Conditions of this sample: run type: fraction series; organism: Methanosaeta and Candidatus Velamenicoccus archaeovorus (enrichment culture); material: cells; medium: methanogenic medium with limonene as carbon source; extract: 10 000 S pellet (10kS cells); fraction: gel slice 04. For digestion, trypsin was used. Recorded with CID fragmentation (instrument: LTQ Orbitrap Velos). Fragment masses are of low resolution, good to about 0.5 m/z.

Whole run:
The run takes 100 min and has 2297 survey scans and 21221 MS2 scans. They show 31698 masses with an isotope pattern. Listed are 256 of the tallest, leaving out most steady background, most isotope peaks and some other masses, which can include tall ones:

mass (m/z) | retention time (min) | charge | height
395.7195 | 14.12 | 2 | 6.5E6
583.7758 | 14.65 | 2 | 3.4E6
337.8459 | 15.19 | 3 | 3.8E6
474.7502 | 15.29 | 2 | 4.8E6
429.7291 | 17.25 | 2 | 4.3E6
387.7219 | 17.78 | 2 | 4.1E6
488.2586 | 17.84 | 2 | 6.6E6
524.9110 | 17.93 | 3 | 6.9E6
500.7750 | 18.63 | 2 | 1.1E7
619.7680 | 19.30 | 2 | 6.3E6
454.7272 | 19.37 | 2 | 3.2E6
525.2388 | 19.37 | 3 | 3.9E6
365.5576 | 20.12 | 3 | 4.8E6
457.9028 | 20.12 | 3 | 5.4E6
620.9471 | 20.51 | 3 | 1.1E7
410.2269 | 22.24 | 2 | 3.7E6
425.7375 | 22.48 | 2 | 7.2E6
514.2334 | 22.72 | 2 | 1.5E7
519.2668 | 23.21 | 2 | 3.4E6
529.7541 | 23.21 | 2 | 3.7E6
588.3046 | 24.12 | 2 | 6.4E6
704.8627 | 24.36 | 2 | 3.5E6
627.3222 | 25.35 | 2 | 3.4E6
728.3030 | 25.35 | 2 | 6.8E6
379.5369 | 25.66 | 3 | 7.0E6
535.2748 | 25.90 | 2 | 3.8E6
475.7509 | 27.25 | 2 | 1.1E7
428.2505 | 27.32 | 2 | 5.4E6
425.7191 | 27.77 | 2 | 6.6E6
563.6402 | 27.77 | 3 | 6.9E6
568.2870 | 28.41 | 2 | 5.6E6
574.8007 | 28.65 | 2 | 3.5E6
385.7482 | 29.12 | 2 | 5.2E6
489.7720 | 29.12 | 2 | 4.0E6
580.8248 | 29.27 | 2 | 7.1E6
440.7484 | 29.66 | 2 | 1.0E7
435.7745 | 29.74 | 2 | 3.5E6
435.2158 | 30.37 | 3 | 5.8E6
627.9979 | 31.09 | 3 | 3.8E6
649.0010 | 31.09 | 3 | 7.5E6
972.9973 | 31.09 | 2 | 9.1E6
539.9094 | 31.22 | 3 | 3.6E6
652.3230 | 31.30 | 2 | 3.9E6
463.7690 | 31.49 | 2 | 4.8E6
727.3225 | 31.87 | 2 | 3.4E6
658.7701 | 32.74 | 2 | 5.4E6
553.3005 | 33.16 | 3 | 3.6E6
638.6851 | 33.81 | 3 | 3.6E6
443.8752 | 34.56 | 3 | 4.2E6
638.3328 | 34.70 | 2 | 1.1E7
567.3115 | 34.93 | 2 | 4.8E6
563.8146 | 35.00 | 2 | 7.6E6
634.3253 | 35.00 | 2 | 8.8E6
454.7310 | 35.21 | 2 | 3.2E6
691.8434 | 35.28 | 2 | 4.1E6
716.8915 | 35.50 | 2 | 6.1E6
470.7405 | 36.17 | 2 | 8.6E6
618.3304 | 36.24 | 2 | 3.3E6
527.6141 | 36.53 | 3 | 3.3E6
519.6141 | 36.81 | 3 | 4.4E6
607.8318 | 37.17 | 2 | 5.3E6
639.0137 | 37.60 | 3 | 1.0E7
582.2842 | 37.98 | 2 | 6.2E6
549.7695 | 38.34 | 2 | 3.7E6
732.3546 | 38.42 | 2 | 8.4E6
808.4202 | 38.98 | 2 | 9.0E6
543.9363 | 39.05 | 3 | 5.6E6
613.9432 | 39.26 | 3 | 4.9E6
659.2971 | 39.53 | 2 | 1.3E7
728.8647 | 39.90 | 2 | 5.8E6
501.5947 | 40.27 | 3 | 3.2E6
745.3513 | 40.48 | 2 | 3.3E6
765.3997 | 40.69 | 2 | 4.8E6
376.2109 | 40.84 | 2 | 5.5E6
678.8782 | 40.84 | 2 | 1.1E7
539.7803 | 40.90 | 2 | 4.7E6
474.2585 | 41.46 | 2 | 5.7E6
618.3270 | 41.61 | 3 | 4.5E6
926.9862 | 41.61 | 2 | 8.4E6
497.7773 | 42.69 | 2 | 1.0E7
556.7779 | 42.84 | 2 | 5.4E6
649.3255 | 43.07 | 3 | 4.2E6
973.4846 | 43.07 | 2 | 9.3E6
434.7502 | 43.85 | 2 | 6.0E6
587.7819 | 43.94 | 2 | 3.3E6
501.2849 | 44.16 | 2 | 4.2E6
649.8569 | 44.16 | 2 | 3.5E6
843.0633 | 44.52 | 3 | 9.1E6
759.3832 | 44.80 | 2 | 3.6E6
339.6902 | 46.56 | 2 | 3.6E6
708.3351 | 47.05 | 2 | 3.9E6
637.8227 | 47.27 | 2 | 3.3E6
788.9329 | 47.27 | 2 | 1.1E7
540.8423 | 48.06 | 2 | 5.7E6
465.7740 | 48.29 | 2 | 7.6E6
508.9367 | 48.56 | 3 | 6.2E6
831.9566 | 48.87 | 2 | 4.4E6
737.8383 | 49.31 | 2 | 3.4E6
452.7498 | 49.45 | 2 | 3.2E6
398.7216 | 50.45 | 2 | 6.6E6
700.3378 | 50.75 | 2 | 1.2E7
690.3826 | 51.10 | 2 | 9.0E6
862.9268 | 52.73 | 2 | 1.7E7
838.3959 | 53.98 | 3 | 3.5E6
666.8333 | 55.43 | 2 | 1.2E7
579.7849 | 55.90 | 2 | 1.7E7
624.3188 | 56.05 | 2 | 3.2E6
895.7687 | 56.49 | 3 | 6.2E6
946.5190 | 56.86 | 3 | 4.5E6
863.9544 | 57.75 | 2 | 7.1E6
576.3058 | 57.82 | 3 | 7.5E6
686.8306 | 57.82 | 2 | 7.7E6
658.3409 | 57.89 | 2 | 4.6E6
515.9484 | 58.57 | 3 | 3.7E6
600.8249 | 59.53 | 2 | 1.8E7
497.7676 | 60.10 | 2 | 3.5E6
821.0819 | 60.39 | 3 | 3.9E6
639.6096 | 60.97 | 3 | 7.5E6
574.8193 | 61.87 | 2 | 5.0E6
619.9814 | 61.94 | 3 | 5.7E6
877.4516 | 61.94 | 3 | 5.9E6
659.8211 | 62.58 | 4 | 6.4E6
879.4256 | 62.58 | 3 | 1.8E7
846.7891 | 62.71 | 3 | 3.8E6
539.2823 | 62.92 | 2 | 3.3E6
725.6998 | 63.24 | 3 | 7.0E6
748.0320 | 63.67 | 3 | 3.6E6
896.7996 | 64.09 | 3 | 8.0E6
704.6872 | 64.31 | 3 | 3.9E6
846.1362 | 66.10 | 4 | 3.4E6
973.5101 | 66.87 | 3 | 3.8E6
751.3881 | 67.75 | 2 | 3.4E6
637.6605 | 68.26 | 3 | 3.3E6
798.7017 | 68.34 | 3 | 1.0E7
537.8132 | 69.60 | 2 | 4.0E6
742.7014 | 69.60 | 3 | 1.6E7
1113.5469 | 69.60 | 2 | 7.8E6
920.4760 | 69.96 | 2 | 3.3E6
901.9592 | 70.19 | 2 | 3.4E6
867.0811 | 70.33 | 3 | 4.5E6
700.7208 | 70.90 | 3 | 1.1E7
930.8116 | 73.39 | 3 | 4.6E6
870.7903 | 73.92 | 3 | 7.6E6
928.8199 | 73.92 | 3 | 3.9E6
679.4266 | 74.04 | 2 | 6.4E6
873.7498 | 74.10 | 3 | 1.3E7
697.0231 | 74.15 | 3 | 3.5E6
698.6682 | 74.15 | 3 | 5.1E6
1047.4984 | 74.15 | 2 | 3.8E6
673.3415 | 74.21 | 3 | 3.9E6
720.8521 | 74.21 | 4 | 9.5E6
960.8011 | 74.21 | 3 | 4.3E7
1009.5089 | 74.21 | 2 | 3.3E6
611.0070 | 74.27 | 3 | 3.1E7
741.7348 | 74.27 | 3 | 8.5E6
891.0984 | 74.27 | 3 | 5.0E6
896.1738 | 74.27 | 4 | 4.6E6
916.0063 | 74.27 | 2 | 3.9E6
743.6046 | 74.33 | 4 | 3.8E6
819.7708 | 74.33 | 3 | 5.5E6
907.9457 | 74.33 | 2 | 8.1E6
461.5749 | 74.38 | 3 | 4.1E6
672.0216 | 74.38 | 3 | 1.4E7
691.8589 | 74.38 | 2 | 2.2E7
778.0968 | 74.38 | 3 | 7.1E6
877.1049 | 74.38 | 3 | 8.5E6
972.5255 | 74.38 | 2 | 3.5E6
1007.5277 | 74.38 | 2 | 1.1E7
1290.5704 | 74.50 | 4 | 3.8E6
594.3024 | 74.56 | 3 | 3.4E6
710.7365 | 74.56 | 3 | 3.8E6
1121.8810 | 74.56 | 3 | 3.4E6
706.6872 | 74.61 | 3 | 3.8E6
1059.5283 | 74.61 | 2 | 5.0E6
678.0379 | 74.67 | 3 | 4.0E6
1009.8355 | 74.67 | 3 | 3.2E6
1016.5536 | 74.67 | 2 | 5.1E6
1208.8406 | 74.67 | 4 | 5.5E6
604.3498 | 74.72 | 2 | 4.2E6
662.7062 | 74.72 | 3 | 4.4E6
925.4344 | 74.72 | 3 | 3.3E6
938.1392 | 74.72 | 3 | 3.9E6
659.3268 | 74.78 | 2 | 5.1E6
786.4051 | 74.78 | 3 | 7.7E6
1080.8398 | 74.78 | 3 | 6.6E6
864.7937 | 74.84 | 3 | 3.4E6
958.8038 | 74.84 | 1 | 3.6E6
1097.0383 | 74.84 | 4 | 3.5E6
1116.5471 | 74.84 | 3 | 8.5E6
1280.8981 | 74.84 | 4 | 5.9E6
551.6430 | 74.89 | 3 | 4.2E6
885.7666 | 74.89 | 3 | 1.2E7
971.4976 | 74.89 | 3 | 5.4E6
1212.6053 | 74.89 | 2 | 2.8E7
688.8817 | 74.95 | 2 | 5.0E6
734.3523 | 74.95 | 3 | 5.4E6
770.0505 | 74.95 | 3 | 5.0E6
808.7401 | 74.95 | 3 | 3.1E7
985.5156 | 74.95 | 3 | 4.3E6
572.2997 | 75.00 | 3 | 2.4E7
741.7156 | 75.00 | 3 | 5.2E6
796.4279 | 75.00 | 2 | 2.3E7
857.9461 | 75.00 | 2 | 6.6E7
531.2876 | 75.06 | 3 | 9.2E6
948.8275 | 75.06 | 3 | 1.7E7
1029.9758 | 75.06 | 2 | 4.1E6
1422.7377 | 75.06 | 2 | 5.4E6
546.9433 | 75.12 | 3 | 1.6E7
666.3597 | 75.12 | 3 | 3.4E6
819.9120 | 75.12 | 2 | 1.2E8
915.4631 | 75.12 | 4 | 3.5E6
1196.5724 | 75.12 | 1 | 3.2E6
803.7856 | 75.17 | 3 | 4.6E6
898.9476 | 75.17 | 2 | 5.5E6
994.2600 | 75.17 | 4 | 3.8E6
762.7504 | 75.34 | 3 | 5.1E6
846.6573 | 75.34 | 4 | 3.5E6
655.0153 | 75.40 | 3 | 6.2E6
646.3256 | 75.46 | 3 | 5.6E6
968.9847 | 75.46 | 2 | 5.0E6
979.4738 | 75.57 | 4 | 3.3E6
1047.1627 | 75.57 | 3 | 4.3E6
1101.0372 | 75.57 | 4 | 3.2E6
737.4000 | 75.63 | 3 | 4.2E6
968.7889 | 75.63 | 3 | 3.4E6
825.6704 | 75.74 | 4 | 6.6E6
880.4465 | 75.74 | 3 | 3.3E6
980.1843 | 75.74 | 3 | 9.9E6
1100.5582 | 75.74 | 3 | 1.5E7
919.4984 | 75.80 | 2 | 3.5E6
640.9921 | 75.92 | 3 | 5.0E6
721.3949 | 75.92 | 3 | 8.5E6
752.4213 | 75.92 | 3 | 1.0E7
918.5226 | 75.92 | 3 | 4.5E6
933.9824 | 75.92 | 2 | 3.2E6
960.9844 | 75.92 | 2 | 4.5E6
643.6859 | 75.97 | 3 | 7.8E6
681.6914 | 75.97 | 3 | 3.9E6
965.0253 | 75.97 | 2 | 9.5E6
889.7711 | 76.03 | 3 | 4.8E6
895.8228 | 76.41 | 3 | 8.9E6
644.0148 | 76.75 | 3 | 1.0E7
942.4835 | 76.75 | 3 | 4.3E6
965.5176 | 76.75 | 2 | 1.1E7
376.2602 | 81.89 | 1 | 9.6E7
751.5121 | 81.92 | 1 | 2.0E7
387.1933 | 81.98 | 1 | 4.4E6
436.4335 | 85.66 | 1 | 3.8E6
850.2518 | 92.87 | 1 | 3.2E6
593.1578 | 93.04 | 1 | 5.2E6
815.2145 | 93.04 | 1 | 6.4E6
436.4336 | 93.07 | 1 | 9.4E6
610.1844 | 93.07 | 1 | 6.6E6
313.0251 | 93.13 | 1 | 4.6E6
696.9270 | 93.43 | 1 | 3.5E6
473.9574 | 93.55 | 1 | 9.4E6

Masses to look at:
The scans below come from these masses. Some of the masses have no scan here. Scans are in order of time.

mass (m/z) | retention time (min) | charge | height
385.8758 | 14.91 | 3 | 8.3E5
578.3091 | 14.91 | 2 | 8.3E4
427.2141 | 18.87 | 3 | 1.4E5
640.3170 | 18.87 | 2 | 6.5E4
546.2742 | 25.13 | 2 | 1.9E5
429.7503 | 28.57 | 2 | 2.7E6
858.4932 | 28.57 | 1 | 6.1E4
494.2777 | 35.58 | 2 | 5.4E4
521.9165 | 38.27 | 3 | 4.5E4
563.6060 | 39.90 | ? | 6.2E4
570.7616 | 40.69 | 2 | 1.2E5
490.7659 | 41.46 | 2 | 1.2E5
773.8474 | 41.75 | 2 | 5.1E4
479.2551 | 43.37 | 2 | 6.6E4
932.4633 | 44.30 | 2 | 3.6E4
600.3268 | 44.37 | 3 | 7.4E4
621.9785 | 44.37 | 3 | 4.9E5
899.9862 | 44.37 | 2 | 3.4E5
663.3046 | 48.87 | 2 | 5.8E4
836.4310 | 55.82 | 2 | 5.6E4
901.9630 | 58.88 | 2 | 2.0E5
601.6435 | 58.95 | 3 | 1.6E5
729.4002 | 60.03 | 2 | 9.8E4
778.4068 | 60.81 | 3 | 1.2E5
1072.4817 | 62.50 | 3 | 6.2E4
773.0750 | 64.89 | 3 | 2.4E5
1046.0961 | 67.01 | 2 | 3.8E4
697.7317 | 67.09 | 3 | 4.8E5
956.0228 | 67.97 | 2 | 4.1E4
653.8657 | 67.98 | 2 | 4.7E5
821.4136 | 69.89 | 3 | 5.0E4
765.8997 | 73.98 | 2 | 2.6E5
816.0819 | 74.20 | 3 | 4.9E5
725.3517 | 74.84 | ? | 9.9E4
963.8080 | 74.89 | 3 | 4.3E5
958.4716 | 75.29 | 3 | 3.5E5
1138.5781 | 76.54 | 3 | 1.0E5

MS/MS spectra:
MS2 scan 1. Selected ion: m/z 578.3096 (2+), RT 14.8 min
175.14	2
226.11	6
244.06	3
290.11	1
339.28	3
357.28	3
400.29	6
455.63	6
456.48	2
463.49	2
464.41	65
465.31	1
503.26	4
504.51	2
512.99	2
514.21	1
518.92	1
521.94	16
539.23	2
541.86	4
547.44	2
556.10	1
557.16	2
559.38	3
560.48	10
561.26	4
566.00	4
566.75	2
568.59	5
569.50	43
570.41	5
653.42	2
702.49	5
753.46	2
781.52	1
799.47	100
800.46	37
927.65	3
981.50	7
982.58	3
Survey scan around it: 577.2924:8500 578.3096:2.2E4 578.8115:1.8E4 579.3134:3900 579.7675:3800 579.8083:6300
Call: IDKPQANVDR (99%)
Annotation: 175.14 y(1); 339.28 b(3)-H2O; 357.28 b(3); 400.29 y(7)^2; 464.41 y(8)^2; 503.26 y(4); 521.94 y(9)^2; 569.50 parent-H2O^2; 653.42 b(6); 702.49 y(6); 799.47 y(7); 800.46 y(7) isotope; 927.65 y(8); 981.50 b(9); 982.58 b(9) isotope

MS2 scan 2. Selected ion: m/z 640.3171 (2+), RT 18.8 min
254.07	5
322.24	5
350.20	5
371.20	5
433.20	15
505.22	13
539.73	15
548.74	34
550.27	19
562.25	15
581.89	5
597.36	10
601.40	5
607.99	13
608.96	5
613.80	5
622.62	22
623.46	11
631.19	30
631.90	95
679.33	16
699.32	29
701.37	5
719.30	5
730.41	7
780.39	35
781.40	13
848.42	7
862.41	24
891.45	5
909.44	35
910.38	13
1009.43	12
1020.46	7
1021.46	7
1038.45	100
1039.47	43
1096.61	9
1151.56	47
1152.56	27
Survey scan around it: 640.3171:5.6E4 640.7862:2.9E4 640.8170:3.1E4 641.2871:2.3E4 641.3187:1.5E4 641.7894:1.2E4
Call: KIEETENNFR (99%)
Annotation: 322.24 y(2); 371.20 b(3); 550.27 y(4); 601.40 b(5); 631.19 parent-H2O^2; 679.33 y(5); 730.41 b(6); 780.39 y(6); 781.40 y(6) isotope; 891.45 y(7)-H2O; 909.44 y(7); 910.38 y(7) isotope; 1020.46 y(8)-H2O; 1038.45 y(8); 1039.47 y(8) isotope; 1151.56 y(9); 1152.56 y(9) isotope

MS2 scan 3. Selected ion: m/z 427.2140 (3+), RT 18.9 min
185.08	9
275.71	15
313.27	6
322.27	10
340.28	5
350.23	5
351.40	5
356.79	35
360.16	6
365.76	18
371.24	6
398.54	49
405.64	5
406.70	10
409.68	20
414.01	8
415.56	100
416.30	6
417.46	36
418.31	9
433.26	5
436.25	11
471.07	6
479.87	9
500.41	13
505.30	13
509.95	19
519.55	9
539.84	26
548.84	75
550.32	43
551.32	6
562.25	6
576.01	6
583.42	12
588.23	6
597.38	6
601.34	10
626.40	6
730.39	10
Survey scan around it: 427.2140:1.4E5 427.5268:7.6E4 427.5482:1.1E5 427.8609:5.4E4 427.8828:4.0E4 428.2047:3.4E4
The same neutral mass as scan 2, at another charge and at about the same time. Shared peaks include that scan's b(3), b(5), b(6), y(2) and y(4).
Call: KIEETENNFR (99%)
Annotation: 275.71 y(4)^2; 322.27 y(2); 340.28 y(5)^2; 356.79 b(6)-H2O^2; 365.76 b(6)^2; 371.24 b(3); 436.25 y(3); 479.87 b(8)^2; 500.41 b(4); 550.32 y(4); 551.32 y(4) isotope; 601.34 b(5); 730.39 b(6)

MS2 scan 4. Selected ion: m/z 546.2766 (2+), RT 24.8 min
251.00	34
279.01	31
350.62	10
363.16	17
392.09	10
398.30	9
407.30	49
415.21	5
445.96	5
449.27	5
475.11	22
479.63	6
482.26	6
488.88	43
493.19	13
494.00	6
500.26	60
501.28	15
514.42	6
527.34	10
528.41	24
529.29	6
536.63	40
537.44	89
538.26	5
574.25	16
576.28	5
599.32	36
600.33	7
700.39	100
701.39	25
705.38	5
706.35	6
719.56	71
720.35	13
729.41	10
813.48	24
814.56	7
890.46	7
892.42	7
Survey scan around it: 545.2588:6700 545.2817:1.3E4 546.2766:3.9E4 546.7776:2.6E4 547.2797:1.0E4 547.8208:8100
Call: DYITVHTSR (99%)
Annotation: 251.00 a(2) or y(4)^2; 279.01 b(2); 350.62 y(6)^2; 363.16 y(3); 392.09 b(3); 398.30 y(7)-H2O^2; 407.30 y(7)^2; 482.26 y(4)-H2O; 488.88 y(8)^2; 493.19 b(4); 494.00 b(4) isotope; 500.26 y(4); 501.28 y(4) isotope; 537.44 parent-H2O^2; 574.25 b(5)-H2O; 599.32 y(5); 600.33 y(5) isotope; 700.39 y(6); 701.39 y(6) isotope; 729.41 b(6); 813.48 y(7); 814.56 y(7) isotope

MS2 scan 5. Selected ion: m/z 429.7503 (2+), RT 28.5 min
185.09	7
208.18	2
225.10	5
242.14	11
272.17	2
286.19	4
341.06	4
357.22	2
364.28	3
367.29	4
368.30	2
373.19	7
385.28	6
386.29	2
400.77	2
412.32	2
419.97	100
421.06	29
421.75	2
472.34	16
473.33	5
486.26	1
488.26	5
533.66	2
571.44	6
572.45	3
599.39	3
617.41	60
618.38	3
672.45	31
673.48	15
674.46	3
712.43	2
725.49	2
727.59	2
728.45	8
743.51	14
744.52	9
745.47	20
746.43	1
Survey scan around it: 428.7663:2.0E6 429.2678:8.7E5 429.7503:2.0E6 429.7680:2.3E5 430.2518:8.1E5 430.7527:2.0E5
Call: IQEDLIK (98%)
Annotation: 225.10 b(2)-NH3; 242.14 b(2); 486.26 b(4); 488.26 y(4); 617.41 y(5); 618.38 y(5) isotope; 712.43 b(6); 728.45 y(6)-NH3; 745.47 y(6); 746.43 y(6) isotope

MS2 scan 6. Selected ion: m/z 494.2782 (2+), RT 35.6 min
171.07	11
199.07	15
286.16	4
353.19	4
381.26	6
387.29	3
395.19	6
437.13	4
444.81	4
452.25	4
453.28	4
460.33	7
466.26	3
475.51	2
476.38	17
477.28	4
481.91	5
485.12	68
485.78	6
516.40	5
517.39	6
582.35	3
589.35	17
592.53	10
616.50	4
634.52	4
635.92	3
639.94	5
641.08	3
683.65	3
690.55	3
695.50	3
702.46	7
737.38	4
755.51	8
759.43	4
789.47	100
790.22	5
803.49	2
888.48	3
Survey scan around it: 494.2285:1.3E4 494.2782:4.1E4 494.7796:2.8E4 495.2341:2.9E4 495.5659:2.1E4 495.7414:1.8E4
Call: VVSIEDVAR (99%)
Annotation: 171.07 a(2); 199.07 b(2); 381.26 b(4)-H2O; 444.81 y(8)^2; 460.33 y(4); 485.12 parent-H2O^2; 589.35 y(5); 702.46 y(6); 789.47 y(7); 888.48 y(8)

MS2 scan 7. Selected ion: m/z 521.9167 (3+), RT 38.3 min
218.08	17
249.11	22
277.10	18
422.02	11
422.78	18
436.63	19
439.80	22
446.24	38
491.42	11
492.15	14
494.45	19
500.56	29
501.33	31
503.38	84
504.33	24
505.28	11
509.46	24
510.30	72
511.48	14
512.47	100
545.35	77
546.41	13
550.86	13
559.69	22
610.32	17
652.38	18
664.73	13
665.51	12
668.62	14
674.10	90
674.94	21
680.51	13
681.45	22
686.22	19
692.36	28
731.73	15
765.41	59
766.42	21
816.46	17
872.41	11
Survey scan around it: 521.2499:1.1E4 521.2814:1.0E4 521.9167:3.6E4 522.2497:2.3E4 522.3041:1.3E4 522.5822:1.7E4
Call: TDKPEDWM(ox)VIDAK (99%)
Annotation: 218.08 y(2); 436.63 b(7)^2; 439.80 y(7)^2; 446.24 y(4); 501.33 b(8)-H2O^2; 510.30 b(8)^2; 545.35 y(5); 546.41 y(5) isotope; 550.86 b(9)-H2O^2; 559.69 b(9)^2; 610.32 y(10)^2; 674.10 b(11)^2 or y(11)^2; 686.22 b(6); 692.36 y(6); 731.73 y(12)^2; 872.41 b(7)

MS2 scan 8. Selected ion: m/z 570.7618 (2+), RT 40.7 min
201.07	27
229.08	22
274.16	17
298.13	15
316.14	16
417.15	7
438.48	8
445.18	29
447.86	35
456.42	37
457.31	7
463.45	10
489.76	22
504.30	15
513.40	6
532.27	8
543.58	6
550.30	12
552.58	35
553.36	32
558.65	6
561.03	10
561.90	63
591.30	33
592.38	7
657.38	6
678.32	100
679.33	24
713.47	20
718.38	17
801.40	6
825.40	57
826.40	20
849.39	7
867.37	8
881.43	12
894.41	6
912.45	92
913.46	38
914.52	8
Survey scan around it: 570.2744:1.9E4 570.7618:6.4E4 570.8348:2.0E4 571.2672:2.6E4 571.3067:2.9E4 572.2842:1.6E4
Call: DLSFSSDDVR (99%)
Annotation: 201.07 a(2); 229.08 b(2); 274.16 y(2); 298.13 b(3)-H2O; 316.14 b(3); 445.18 b(4)-H2O; 504.30 y(4); 513.40 y(9)^2; 532.27 b(5)-H2O; 550.30 b(5); 561.90 parent-H2O^2; 591.30 y(5); 592.38 y(5) isotope; 678.32 y(6); 679.33 y(6) isotope; 825.40 y(7); 826.40 y(7) isotope; 849.39 b(8)-H2O; 867.37 b(8); 894.41 y(8)-H2O; 912.45 y(8); 913.46 y(8) isotope

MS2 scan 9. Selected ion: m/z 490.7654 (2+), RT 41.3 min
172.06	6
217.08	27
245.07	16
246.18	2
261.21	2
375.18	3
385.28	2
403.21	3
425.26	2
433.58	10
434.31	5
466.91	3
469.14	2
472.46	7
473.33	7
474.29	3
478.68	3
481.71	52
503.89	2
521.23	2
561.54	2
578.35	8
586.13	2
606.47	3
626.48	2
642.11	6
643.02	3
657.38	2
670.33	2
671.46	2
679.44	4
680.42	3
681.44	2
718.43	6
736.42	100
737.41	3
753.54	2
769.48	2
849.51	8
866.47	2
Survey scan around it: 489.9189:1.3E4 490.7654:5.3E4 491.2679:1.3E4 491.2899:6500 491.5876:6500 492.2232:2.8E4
Call: MIGTGFIGGK (99%)
Annotation: 217.08 a(2); 245.07 b(2); 261.21 y(3); 375.18 a(4); 385.28 b(4)-H2O; 403.21 b(4); 425.26 y(9)^2; 481.71 parent-H2O^2; 578.35 y(6); 679.44 y(7); 718.43 y(8)-H2O; 736.42 y(8); 737.41 y(8) isotope; 849.51 y(9)

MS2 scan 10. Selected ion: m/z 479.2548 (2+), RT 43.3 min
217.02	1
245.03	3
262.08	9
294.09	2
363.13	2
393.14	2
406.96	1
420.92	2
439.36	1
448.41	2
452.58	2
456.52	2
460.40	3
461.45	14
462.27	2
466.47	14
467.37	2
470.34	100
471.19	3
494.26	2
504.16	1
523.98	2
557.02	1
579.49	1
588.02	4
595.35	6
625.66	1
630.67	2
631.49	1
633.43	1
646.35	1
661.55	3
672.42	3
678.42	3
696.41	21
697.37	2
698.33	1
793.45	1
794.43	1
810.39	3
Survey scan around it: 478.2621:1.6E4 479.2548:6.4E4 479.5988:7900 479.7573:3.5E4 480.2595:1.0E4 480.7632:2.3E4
Call: FNTTSLFK (95%)
Annotation: 245.03 b(2)-NH3; 262.08 b(2); 363.13 b(3); 470.34 parent-H2O^2; 494.26 y(4); 595.35 y(5); 678.42 y(6)-H2O; 696.41 y(6); 697.37 y(6) isotope; 810.39 y(7)

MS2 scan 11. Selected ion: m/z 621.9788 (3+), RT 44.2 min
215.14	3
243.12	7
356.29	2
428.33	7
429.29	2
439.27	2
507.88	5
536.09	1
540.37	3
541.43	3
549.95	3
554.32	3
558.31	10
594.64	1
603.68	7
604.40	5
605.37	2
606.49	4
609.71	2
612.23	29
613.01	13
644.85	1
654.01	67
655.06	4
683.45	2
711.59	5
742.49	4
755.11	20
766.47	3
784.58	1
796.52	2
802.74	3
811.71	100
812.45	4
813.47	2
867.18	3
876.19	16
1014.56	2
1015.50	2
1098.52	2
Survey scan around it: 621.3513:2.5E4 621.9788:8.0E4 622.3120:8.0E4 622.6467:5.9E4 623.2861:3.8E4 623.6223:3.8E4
Call: IELSDPGKEEIVDYEK (99%)
Annotation: 215.14 a(2); 243.12 b(2); 439.27 y(3); 540.37 b(5)-H2O; 549.95 b(10)^2; 554.32 y(4); 558.31 b(5); 606.49 b(11)^2; 654.01 y(11)^2; 711.59 y(12)^2; 755.11 y(13)^2; 766.47 y(6); 811.71 y(14)^2; 876.19 y(15)^2; 1098.52 b(10)

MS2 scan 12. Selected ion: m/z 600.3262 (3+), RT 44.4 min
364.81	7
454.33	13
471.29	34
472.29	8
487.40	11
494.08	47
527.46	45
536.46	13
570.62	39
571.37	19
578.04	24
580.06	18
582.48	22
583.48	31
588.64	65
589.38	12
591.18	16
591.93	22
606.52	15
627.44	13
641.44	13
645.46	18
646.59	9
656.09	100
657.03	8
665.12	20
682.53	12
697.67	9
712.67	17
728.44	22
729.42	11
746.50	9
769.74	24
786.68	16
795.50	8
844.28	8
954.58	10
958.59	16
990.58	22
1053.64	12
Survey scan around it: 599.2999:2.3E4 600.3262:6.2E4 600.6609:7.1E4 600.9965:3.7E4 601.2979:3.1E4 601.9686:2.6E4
Call: SGVNIVASPEVTGTVNVR (99%)
Annotation: 454.33 b(5)-NH3; 471.29 b(5); 472.29 b(5) isotope; 487.40 y(4); 527.46 b(11)^2; 536.46 y(10)^2; 578.04 b(12)^2; 580.06 y(11)^2; 606.52 b(13)^2 or y(12)-H2O^2; 627.44 y(6)-H2O; 641.44 b(7); 645.46 y(6); 646.59 y(6) isotope; 656.09 y(13)-H2O^2; 665.12 y(13)^2; 697.67 b(15)-H2O^2; 728.44 b(8); 746.50 y(7); 954.58 b(10); 1053.64 b(11)

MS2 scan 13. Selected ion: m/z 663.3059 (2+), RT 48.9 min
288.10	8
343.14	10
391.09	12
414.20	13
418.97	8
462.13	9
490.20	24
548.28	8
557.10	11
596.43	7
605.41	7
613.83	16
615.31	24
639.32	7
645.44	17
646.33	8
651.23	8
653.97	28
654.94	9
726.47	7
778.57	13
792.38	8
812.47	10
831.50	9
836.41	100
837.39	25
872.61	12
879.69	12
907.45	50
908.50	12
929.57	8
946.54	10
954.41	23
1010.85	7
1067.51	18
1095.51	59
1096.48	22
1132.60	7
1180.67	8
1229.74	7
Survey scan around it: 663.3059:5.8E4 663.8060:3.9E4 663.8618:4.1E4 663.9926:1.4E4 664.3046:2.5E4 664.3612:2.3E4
Call: VMGMAPYGDAWK (90%)
Annotation: 288.10 b(3); 391.09 a(4); 418.97 y(7)^2 or b(4); 462.13 a(5); 490.20 b(5); 548.28 y(10)^2; 613.83 y(11)^2; 836.41 y(7); 837.39 y(7) isotope; 907.45 y(8); 908.50 y(8) isotope; 1095.51 y(10); 1096.48 y(10) isotope

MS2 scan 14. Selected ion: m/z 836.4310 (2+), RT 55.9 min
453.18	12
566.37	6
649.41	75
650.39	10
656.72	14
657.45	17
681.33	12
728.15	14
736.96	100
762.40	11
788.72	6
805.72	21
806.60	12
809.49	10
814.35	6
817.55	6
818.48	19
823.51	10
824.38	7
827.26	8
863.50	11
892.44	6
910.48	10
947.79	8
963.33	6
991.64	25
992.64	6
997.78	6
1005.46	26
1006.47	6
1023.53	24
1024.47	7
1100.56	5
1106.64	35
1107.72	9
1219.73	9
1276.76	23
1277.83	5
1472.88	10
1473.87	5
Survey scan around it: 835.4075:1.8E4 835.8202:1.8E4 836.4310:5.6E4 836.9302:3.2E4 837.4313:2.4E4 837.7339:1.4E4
Call: no reliable match

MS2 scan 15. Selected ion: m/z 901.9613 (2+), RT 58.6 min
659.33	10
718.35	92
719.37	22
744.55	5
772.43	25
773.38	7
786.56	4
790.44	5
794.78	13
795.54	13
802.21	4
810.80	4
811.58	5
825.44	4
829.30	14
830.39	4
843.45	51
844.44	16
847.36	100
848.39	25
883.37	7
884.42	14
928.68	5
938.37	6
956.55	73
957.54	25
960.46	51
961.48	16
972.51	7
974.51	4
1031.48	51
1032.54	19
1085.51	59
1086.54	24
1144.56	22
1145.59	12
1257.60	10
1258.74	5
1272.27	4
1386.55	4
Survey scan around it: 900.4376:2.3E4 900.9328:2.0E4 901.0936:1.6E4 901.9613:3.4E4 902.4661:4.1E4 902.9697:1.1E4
Call: GPVYEILAIEPGDSSQK (90%)
Annotation: 659.33 b(6); 718.35 y(7); 719.37 y(7) isotope; 744.55 a(7); 772.43 b(7); 773.38 b(7) isotope; 825.44 b(8)-H2O; 829.30 y(8)-H2O; 843.45 b(8); 844.44 b(8) isotope; 847.36 y(8); 848.39 y(8) isotope; 956.55 b(9); 957.54 b(9) isotope; 960.46 y(9); 961.48 y(9) isotope; 1031.48 y(10); 1032.54 y(10) isotope; 1085.51 b(10); 1086.54 b(10) isotope; 1144.56 y(11); 1145.59 y(11) isotope; 1257.60 y(12); 1258.74 y(12) isotope

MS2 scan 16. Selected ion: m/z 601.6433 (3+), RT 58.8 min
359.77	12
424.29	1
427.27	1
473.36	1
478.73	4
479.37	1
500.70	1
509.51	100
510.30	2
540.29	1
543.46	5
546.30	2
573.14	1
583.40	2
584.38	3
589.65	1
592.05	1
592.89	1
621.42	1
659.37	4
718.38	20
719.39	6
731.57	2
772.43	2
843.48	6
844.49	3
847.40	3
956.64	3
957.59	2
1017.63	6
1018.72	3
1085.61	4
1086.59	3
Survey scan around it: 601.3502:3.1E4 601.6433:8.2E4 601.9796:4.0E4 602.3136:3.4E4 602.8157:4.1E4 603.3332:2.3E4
The same neutral mass as scan 15, in a different charge state and at about the same time. The peaks in common include that scan's b(6), b(7), b(8), b(9), b(10), y(7) and y(8).
Call: GPVYEILAIEPGDSSQK (90%)
Annotation: 359.77 y(7)^2; 478.73 b(9)^2; 543.46 b(10)^2; 659.37 b(6); 718.38 y(7); 719.39 y(7) isotope; 772.43 b(7); 843.48 b(8); 844.49 b(8) isotope; 847.40 y(8); 956.64 b(9); 957.59 b(9) isotope; 1085.61 b(10); 1086.59 b(10) isotope

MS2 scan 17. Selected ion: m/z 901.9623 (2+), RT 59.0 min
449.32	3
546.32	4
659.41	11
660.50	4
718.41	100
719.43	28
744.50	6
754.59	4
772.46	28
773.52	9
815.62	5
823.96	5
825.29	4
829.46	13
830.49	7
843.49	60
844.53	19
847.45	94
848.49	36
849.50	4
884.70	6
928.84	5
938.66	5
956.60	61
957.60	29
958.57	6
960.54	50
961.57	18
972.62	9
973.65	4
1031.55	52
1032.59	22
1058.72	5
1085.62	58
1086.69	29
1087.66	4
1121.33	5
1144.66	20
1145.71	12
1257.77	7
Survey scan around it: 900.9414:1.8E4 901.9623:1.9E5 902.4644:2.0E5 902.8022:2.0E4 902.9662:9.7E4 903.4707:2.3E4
The same neutral mass as scan 16, at another charge and at about the same time. The peaks in common include scan 16's b(6), b(7), b(8), b(9), b(10), y(7) and y(8).
Call: GPVYEILAIEPGDSSQK (98%)
Annotation: 449.32 y(4); 659.41 b(6); 660.50 b(6) isotope; 718.41 y(7); 719.43 y(7) isotope; 744.50 a(7); 754.59 b(7)-H2O; 772.46 b(7); 773.52 b(7) isotope; 815.62 a(8); 829.46 y(8)-H2O; 843.49 b(8); 844.53 b(8) isotope; 847.45 y(8); 848.49 y(8) isotope; 938.66 b(9)-H2O; 956.60 b(9); 957.60 b(9) isotope; 960.54 y(9); 961.57 y(9) isotope; 1031.55 y(10); 1032.59 y(10) isotope; 1085.62 b(10); 1086.69 b(10) isotope; 1144.66 y(11); 1145.71 y(11) isotope; 1257.77 y(12)

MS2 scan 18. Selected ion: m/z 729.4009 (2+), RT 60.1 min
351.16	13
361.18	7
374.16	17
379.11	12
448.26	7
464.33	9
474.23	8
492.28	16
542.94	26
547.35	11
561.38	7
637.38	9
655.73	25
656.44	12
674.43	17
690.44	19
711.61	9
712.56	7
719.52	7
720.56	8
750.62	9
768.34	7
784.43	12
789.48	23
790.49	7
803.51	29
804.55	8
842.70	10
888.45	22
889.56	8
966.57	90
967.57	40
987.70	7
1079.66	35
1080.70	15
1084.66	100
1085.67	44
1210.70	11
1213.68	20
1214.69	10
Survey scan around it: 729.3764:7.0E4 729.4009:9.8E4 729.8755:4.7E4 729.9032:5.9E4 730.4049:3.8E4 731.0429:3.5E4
Call: FPEPVVDLAIETK (98%)
Annotation: 374.16 b(3); 542.94 y(10)^2; 561.38 y(5); 674.43 y(6); 720.56 parent-H2O^2; 784.43 b(7); 789.48 y(7); 790.49 y(7) isotope; 888.45 y(8); 889.56 y(8) isotope; 987.70 y(9); 1084.66 y(10); 1085.67 y(10) isotope; 1210.70 b(11); 1213.68 y(11); 1214.69 y(11) isotope

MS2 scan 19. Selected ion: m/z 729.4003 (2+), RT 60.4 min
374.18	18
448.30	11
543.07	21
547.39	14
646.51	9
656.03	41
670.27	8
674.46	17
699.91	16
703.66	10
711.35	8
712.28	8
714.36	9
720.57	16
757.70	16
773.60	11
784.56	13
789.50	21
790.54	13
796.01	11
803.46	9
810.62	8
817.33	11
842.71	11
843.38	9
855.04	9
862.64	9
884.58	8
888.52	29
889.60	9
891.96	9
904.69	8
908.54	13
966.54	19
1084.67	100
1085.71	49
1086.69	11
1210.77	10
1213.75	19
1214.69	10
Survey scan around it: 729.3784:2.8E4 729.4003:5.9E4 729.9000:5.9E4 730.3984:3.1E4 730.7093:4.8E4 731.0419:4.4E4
The same precursor as scan 18 and at about the same time. Shared peaks include that scan's b(7), b(11), y(6), y(7), y(8), y(10), y(10)^2 and y(11).
Call: FPEPVVDLAIETK (99%)
Annotation: 374.18 b(3); 543.07 y(10)^2; 656.03 y(12)^2; 674.46 y(6); 720.57 parent-H2O^2; 784.56 b(7); 789.50 y(7); 790.54 y(7) isotope; 888.52 y(8); 889.60 y(8) isotope; 1084.67 y(10); 1085.71 y(10) isotope; 1210.77 b(11); 1213.75 y(11); 1214.69 y(11) isotope

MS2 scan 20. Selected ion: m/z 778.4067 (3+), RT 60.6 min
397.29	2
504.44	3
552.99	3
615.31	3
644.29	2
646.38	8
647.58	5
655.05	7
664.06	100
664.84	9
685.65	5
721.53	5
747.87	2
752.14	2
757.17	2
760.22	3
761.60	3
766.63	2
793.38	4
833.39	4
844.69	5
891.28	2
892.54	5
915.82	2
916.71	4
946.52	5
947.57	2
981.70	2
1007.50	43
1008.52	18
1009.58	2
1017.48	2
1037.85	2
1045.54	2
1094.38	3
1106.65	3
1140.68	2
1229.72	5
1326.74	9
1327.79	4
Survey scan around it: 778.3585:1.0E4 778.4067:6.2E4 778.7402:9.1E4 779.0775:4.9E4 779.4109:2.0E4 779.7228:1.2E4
Call: RFQTIM(ox)VDPPSVDETVEILK (99%)
Annotation: 397.29 b(6)^2; 504.44 b(8)^2; 615.31 y(11)^2; 646.38 b(5); 664.06 y(12)^2; 721.53 y(13)^2; 793.38 b(6); 892.54 b(7); 916.71 b(16)^2; 946.52 y(8); 947.57 y(8) isotope; 1007.50 b(8); 1008.52 b(8) isotope; 1045.54 y(9); 1229.72 y(11); 1326.74 y(12); 1327.79 y(12) isotope

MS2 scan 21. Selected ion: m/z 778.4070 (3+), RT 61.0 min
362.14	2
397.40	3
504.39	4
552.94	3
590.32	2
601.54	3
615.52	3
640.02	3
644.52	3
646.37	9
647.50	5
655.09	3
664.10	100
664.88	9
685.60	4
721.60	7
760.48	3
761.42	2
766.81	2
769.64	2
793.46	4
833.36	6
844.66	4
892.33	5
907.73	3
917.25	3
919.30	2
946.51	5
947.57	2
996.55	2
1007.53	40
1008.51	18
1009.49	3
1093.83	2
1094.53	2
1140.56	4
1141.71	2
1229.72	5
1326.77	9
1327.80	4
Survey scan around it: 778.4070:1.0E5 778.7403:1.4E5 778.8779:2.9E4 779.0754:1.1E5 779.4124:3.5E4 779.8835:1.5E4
Same precursor as scan 20 and at about the same time. Recurring here: that scan's b(8), b(8)^2, y(8), y(11), y(11)^2, y(12), y(12)^2 and y(13)^2.
Call: RFQTIM(ox)VDPPSVDETVEILK (90%)
Annotation: 397.40 b(6)^2; 504.39 b(8)^2; 552.94 b(9)^2; 615.52 y(11)^2; 646.37 b(5); 647.50 b(5) isotope; 664.10 y(12)^2; 721.60 y(13)^2; 793.46 b(6); 844.66 y(15)^2; 946.51 y(8); 947.57 y(8) isotope; 1007.53 b(8); 1008.51 b(8) isotope; 1229.72 y(11); 1326.77 y(12); 1327.80 y(12) isotope

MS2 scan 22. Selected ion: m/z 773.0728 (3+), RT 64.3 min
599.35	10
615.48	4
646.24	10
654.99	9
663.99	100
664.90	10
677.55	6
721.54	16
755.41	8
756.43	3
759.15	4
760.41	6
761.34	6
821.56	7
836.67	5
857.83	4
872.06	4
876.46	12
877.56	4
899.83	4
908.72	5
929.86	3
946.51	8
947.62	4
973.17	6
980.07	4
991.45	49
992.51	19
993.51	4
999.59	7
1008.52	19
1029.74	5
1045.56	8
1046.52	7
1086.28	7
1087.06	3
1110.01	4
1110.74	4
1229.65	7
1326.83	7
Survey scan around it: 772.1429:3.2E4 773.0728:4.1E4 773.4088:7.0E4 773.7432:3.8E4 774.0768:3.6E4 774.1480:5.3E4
Against scan 20, the neutral mass is about 16.00 Da lighter. The peaks in common include that scan's b(5), y(8), y(9), y(11), y(11)^2, y(12), y(12)^2 and y(13)^2. Shifted by that mass: scan 20's b(7) to 876.46, b(8) to 991.45.
Call: RFQTIMVDPPSVDETVEILK (99%)
Annotation: 615.48 y(11)^2; 646.24 b(5); 654.99 y(12)-H2O^2; 663.99 y(12)^2; 721.54 y(13)^2; 760.41 b(6)-NH3; 876.46 b(7); 877.56 b(7) isotope; 946.51 y(8); 947.62 y(8) isotope; 973.17 b(17)^2; 991.45 b(8); 992.51 b(8) isotope; 1029.74 b(18)^2; 1045.56 y(9); 1046.52 y(9) isotope; 1086.28 b(19)^2; 1229.65 y(11); 1326.83 y(12)

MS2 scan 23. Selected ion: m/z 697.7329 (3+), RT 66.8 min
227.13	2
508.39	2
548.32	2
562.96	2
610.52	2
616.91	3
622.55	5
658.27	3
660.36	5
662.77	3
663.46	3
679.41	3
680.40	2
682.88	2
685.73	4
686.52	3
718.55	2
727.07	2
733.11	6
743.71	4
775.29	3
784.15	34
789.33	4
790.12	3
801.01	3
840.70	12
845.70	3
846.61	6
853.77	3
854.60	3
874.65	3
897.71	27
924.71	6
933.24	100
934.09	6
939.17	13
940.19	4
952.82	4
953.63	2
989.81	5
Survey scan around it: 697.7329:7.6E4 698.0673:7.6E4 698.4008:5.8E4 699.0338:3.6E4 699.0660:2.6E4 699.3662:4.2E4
Call: LLANINQSLSHEIVAEVLK (99%)
Annotation: 227.13 b(2); 508.39 b(5)-NH3; 562.96 y(10)^2; 658.27 y(6); 727.07 y(13)^2; 784.15 y(14)^2; 840.70 y(15)^2; 854.60 b(8); 897.71 y(16)^2; 933.24 y(17)^2; 989.81 y(18)^2

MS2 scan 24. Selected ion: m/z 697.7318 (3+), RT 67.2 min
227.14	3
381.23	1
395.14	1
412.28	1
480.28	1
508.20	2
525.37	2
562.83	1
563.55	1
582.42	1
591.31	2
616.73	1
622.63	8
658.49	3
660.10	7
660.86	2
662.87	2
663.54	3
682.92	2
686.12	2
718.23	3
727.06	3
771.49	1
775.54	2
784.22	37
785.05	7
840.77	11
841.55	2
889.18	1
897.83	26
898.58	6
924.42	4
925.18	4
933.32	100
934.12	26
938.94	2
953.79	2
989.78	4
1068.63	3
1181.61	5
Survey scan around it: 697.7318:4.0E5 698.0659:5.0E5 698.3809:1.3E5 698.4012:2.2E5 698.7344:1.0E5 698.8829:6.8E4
The same precursor as scan 23 and at about the same time. The peaks in common include scan 23's b(2), y(6), y(13)^2, y(14)^2, y(15)^2, y(16)^2, y(17)^2 and y(18)^2.
Call: LLANINQSLSHEIVAEVLK (99%)
Annotation: 227.14 b(2); 412.28 b(4); 508.20 b(5)-NH3; 525.37 b(5); 622.63 y(17)^3; 658.49 y(6); 660.10 y(18)^3; 662.87 y(12)^2; 727.06 y(13)^2; 784.22 y(14)^2; 840.77 y(15)^2; 897.83 y(16)^2; 933.32 y(17)^2; 989.78 y(18)^2

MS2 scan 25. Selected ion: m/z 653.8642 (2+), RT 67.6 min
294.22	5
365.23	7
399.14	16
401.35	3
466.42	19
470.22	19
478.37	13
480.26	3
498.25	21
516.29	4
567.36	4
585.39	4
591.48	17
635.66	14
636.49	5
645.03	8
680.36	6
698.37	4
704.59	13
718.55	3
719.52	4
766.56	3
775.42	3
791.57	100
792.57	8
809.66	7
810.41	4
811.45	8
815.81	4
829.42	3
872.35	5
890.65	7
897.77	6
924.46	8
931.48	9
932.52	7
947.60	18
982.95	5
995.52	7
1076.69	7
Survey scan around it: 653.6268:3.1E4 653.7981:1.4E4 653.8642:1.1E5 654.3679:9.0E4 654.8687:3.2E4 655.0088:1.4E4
Call: ETEGVSILLAFK (99%)
Annotation: 294.22 y(2); 365.23 y(3); 399.14 b(4)-H2O; 478.37 y(4); 498.25 b(5)-H2O; 516.29 b(5); 585.39 b(6)-H2O; 591.48 y(5); 645.03 parent-H2O^2; 698.37 b(7)-H2O; 704.59 y(6); 791.57 y(7); 792.57 y(7) isotope; 811.45 b(8)-H2O; 829.42 b(8); 890.65 y(8); 947.60 y(9); 995.52 b(10)-H2O; 1076.69 y(10)

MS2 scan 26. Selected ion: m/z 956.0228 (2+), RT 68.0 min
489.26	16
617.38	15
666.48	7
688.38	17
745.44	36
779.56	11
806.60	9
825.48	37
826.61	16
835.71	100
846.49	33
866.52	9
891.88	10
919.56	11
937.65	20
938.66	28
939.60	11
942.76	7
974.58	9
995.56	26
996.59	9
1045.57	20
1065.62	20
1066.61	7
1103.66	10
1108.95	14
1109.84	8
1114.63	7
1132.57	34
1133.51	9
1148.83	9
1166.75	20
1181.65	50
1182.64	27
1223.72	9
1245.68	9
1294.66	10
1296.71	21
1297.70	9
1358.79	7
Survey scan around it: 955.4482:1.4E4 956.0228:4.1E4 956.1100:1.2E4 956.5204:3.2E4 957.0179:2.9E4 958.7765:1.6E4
Call: GVGIIILLSAQTPQEDEK (90%)
Annotation: 666.48 b(7); 745.44 y(6); 779.56 b(8); 846.49 y(7); 866.52 b(9); 919.56 b(10)-H2O; 937.65 b(10); 974.58 y(8); 1045.57 y(9); 1065.62 b(11); 1066.61 b(11) isotope; 1114.63 y(10)-H2O; 1132.57 y(10); 1133.51 y(10) isotope; 1148.83 b(12)-H2O; 1166.75 b(12); 1245.68 y(11); 1358.79 y(12)

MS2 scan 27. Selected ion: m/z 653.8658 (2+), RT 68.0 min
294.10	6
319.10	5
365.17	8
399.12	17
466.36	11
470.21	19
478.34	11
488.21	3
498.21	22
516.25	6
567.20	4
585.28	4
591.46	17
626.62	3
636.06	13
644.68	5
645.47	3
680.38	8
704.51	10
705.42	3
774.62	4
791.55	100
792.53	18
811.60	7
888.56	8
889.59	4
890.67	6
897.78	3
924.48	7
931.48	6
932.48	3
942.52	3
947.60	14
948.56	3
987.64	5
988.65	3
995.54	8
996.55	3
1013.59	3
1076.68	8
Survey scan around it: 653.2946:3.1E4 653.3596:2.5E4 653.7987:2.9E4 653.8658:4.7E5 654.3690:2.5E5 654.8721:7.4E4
Same precursor as scan 25 and at about the same time. The peaks in common include that scan's y(3), y(4), y(5), y(6), y(7), y(8), y(9) and y(10).
Call: ETEGVSILLAFK (99%)
Annotation: 294.10 y(2); 365.17 y(3); 399.12 b(4)-H2O; 478.34 y(4); 488.21 a(5); 498.21 b(5)-H2O; 516.25 b(5); 585.28 b(6)-H2O; 591.46 y(5); 704.51 y(6); 705.42 y(6) isotope; 791.55 y(7); 792.53 y(7) isotope; 811.60 b(8)-H2O; 890.67 y(8); 924.48 b(9)-H2O; 942.52 b(9); 947.60 y(9); 948.56 y(9) isotope; 995.54 b(10)-H2O; 996.55 b(10)-H2O isotope; 1013.59 b(10); 1076.68 y(10)

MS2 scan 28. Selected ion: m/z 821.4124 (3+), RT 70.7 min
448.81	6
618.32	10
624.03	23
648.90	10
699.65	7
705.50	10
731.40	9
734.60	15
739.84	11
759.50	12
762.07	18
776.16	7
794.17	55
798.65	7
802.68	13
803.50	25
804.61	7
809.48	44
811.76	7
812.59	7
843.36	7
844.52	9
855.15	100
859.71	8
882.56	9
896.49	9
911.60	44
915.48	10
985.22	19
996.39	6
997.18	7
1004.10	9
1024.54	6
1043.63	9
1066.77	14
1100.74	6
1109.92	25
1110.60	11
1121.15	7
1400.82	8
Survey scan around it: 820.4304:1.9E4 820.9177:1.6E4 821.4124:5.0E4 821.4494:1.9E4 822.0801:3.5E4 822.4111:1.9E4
Call: QDSYM(ox)IGELLLTDAHGGLVAASGK (90%)
Annotation: 448.81 y(10)^2; 648.90 y(14)^2; 705.50 y(15)^2; 759.50 y(9); 762.07 y(16)^2; 794.17 b(7)-NH3; 843.36 b(15)-H2O^2; 855.15 y(18)^2; 896.49 y(10); 911.60 y(19)^2; 985.22 y(20)^2; 1066.77 y(21)^2; 1109.92 y(22)^2; 1121.15 b(22)-H2O^2

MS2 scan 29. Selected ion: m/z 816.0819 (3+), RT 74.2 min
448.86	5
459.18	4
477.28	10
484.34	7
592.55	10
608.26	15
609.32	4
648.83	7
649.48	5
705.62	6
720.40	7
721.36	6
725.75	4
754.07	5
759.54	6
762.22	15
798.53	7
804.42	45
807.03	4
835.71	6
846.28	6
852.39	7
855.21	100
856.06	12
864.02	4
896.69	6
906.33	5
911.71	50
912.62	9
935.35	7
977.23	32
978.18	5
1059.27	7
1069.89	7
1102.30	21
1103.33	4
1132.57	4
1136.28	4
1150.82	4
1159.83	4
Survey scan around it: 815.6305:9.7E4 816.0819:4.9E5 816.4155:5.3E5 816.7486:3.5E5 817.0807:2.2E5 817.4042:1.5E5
Relative to scan 28, the neutral mass is about 15.99 Da lighter. Shared peaks include that scan's y(9), y(10), y(10)^2, y(14)^2, y(15)^2, y(16)^2, y(18)^2 and y(19)^2. Shifted by that mass, divided by the ion's charge: scan 28's y(20)^2 to 977.23, y(22)^2 to 1102.30.
Call: QDSYMIGELLLTDAHGGLVAASGK (99%)
Annotation: 448.86 y(10)^2; 477.28 b(4)-NH3; 484.34 y(11)^2; 592.55 y(13)^2; 608.26 b(5)-NH3 or y(19)^3; 648.83 y(14)^2; 705.62 y(15)^2; 720.40 b(6)-H2O; 759.54 y(9); 762.22 y(16)^2; 855.21 y(18)^2; 896.69 y(10); 906.33 b(8)-H2O; 911.71 y(19)^2; 977.23 y(20)^2; 1102.30 y(22)^2; 1132.57 b(10)-H2O; 1159.83 y(23)^2

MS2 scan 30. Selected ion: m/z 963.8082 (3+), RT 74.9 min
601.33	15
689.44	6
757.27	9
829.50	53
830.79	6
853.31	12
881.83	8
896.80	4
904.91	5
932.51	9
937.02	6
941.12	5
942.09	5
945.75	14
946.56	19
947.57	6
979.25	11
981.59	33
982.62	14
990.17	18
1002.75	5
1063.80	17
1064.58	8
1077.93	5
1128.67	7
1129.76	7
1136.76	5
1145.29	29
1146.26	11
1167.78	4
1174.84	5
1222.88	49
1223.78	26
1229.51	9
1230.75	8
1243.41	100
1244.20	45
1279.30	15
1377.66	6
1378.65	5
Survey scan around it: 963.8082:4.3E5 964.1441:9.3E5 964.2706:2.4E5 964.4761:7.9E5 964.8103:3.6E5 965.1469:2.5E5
Call: FGQLPEEM(ox)KWDPWTFPGLIPLEDK (90%)
Annotation: 601.33 y(5); 689.44 b(11)^2; 757.27 y(13)^2; 830.79 b(13)^2; 853.31 y(21)^3; 881.83 b(14)^2; 981.59 y(9); 982.62 y(9) isotope; 1128.67 y(10); 1145.29 b(19)^2; 1222.88 y(20)^2; 1229.51 y(11); 1279.30 y(21)^2; 1377.66 b(11); 1378.65 b(11) isotope

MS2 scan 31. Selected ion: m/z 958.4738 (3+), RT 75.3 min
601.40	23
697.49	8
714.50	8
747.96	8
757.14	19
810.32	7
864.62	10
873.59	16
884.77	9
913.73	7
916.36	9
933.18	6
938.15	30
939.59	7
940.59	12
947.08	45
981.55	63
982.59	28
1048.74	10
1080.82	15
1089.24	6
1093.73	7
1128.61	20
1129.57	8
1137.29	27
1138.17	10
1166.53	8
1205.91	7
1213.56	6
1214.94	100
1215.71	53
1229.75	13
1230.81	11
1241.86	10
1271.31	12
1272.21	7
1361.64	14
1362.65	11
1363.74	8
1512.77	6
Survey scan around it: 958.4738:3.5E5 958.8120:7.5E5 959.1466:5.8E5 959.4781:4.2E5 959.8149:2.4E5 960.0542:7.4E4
Relative to scan 30, this peptide measures about 16.00 Da lighter. The peaks in common include that scan's y(5), y(9), y(10), y(11) and y(13)^2. Shifted by that mass, divided by the ion's charge: scan 30's b(11) to 1361.64, b(14)^2 to 873.59, b(19)^2 to 1137.29, y(20)^2 to 1214.94, y(21)^2 to 1271.31.
Call: FGQLPEEMKWDPWTFPGLIPLEDK (99%)
Annotation: 601.40 y(5); 697.49 y(6)-NH3; 714.50 y(6); 747.96 y(13)-H2O^2; 757.14 y(13)^2; 864.62 b(14)-H2O^2; 873.59 b(14)^2; 938.15 b(15)-H2O^2; 947.08 b(15)^2; 981.55 y(9); 982.59 y(9) isotope; 1080.82 b(18)^2; 1128.61 y(10); 1129.57 y(10) isotope; 1137.29 b(19)^2; 1214.94 y(20)^2; 1229.75 y(11); 1230.81 y(11) isotope; 1271.31 y(21)^2; 1361.64 b(11); 1362.65 b(11) isotope; 1512.77 y(13)

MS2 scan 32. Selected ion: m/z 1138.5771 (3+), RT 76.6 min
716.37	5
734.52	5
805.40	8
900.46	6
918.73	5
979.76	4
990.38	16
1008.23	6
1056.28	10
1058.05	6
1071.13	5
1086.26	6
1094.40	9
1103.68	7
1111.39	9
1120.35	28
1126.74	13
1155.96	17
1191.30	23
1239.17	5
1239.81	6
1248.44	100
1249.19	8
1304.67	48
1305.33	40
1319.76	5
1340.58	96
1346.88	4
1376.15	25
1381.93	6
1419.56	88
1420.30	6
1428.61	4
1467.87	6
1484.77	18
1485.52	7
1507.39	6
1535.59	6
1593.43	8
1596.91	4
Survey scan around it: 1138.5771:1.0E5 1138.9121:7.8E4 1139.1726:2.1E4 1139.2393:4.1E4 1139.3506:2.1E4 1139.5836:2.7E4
Call: DLDTMSAALNAAEMGILVLSTVHTVN(deam)AAQTAQR (50%); else DLDTMSAALNAAEMGILVLSTVHTVNAAQ(deam)TAQR (10%); else DLDTMSAALNAAEMGILVLSTVHTVNAAQTAQR selected as M+1 (10%); else DLDTMSAALNAAEMGILVLSTVHTVNAAQTAQ(deam)R (10%)
A deamidated peptide is hard to tell from a heavier isotope of the unmodified one.
Annotation (first sequence): 716.37 b(7)-H2O; 734.52 b(7); 805.40 b(8); 1056.28 y(20)^2; 1094.40 y(32)-H2O^3; 1103.68 b(11); 1120.35 y(21)^2; 1155.96 y(22)^2; 1239.81 y(24)-H2O^2; 1248.44 y(24)^2; 1305.33 y(25)^2; 1340.58 y(26)^2; 1376.15 y(27)^2; 1419.56 y(28)^2; 1467.87 y(14)-NH3; 1484.77 y(14); 1485.52 y(29)^2; 1593.43 y(31)^2

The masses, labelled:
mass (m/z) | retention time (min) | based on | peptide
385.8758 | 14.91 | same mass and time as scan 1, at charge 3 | IDKPQANVDR
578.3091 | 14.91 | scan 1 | IDKPQANVDR
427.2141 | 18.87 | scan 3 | KIEETENNFR
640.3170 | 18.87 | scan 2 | KIEETENNFR
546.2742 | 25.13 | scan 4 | DYITVHTSR
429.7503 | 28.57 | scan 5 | IQEDLIK
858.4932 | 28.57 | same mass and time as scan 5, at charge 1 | IQEDLIK
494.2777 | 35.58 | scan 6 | VVSIEDVAR
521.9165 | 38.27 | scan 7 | TDKPEDWM(ox)VIDAK
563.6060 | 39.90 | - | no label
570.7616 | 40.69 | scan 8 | DLSFSSDDVR
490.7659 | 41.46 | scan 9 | MIGTGFIGGK
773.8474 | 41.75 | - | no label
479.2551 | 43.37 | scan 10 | FNTTSLFK
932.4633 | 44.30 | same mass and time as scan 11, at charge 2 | IELSDPGKEEIVDYEK
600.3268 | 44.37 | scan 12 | SGVNIVASPEVTGTVNVR
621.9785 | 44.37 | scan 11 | IELSDPGKEEIVDYEK
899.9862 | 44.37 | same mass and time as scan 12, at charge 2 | SGVNIVASPEVTGTVNVR
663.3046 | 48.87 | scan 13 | VMGMAPYGDAWK
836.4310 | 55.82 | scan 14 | no label
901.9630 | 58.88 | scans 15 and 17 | GPVYEILAIEPGDSSQK
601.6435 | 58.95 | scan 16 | GPVYEILAIEPGDSSQK
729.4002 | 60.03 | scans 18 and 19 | FPEPVVDLAIETK
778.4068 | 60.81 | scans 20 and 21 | RFQTIM(ox)VDPPSVDETVEILK
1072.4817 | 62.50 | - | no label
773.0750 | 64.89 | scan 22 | RFQTIMVDPPSVDETVEILK
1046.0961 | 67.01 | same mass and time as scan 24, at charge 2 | LLANINQSLSHEIVAEVLK
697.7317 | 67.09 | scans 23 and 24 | LLANINQSLSHEIVAEVLK
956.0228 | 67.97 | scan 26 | GVGIIILLSAQTPQEDEK
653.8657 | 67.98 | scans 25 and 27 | ETEGVSILLAFK
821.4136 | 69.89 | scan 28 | QDSYM(ox)IGELLLTDAHGGLVAASGK
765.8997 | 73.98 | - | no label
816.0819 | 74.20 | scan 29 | QDSYMIGELLLTDAHGGLVAASGK
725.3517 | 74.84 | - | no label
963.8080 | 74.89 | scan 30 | FGQLPEEM(ox)KWDPWTFPGLIPLEDK
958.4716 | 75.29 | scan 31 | FGQLPEEMKWDPWTFPGLIPLEDK
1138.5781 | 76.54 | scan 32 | DLDTMSAALNAAEMGILVLSTVHTVN(deam)AAQTAQR (uncertain)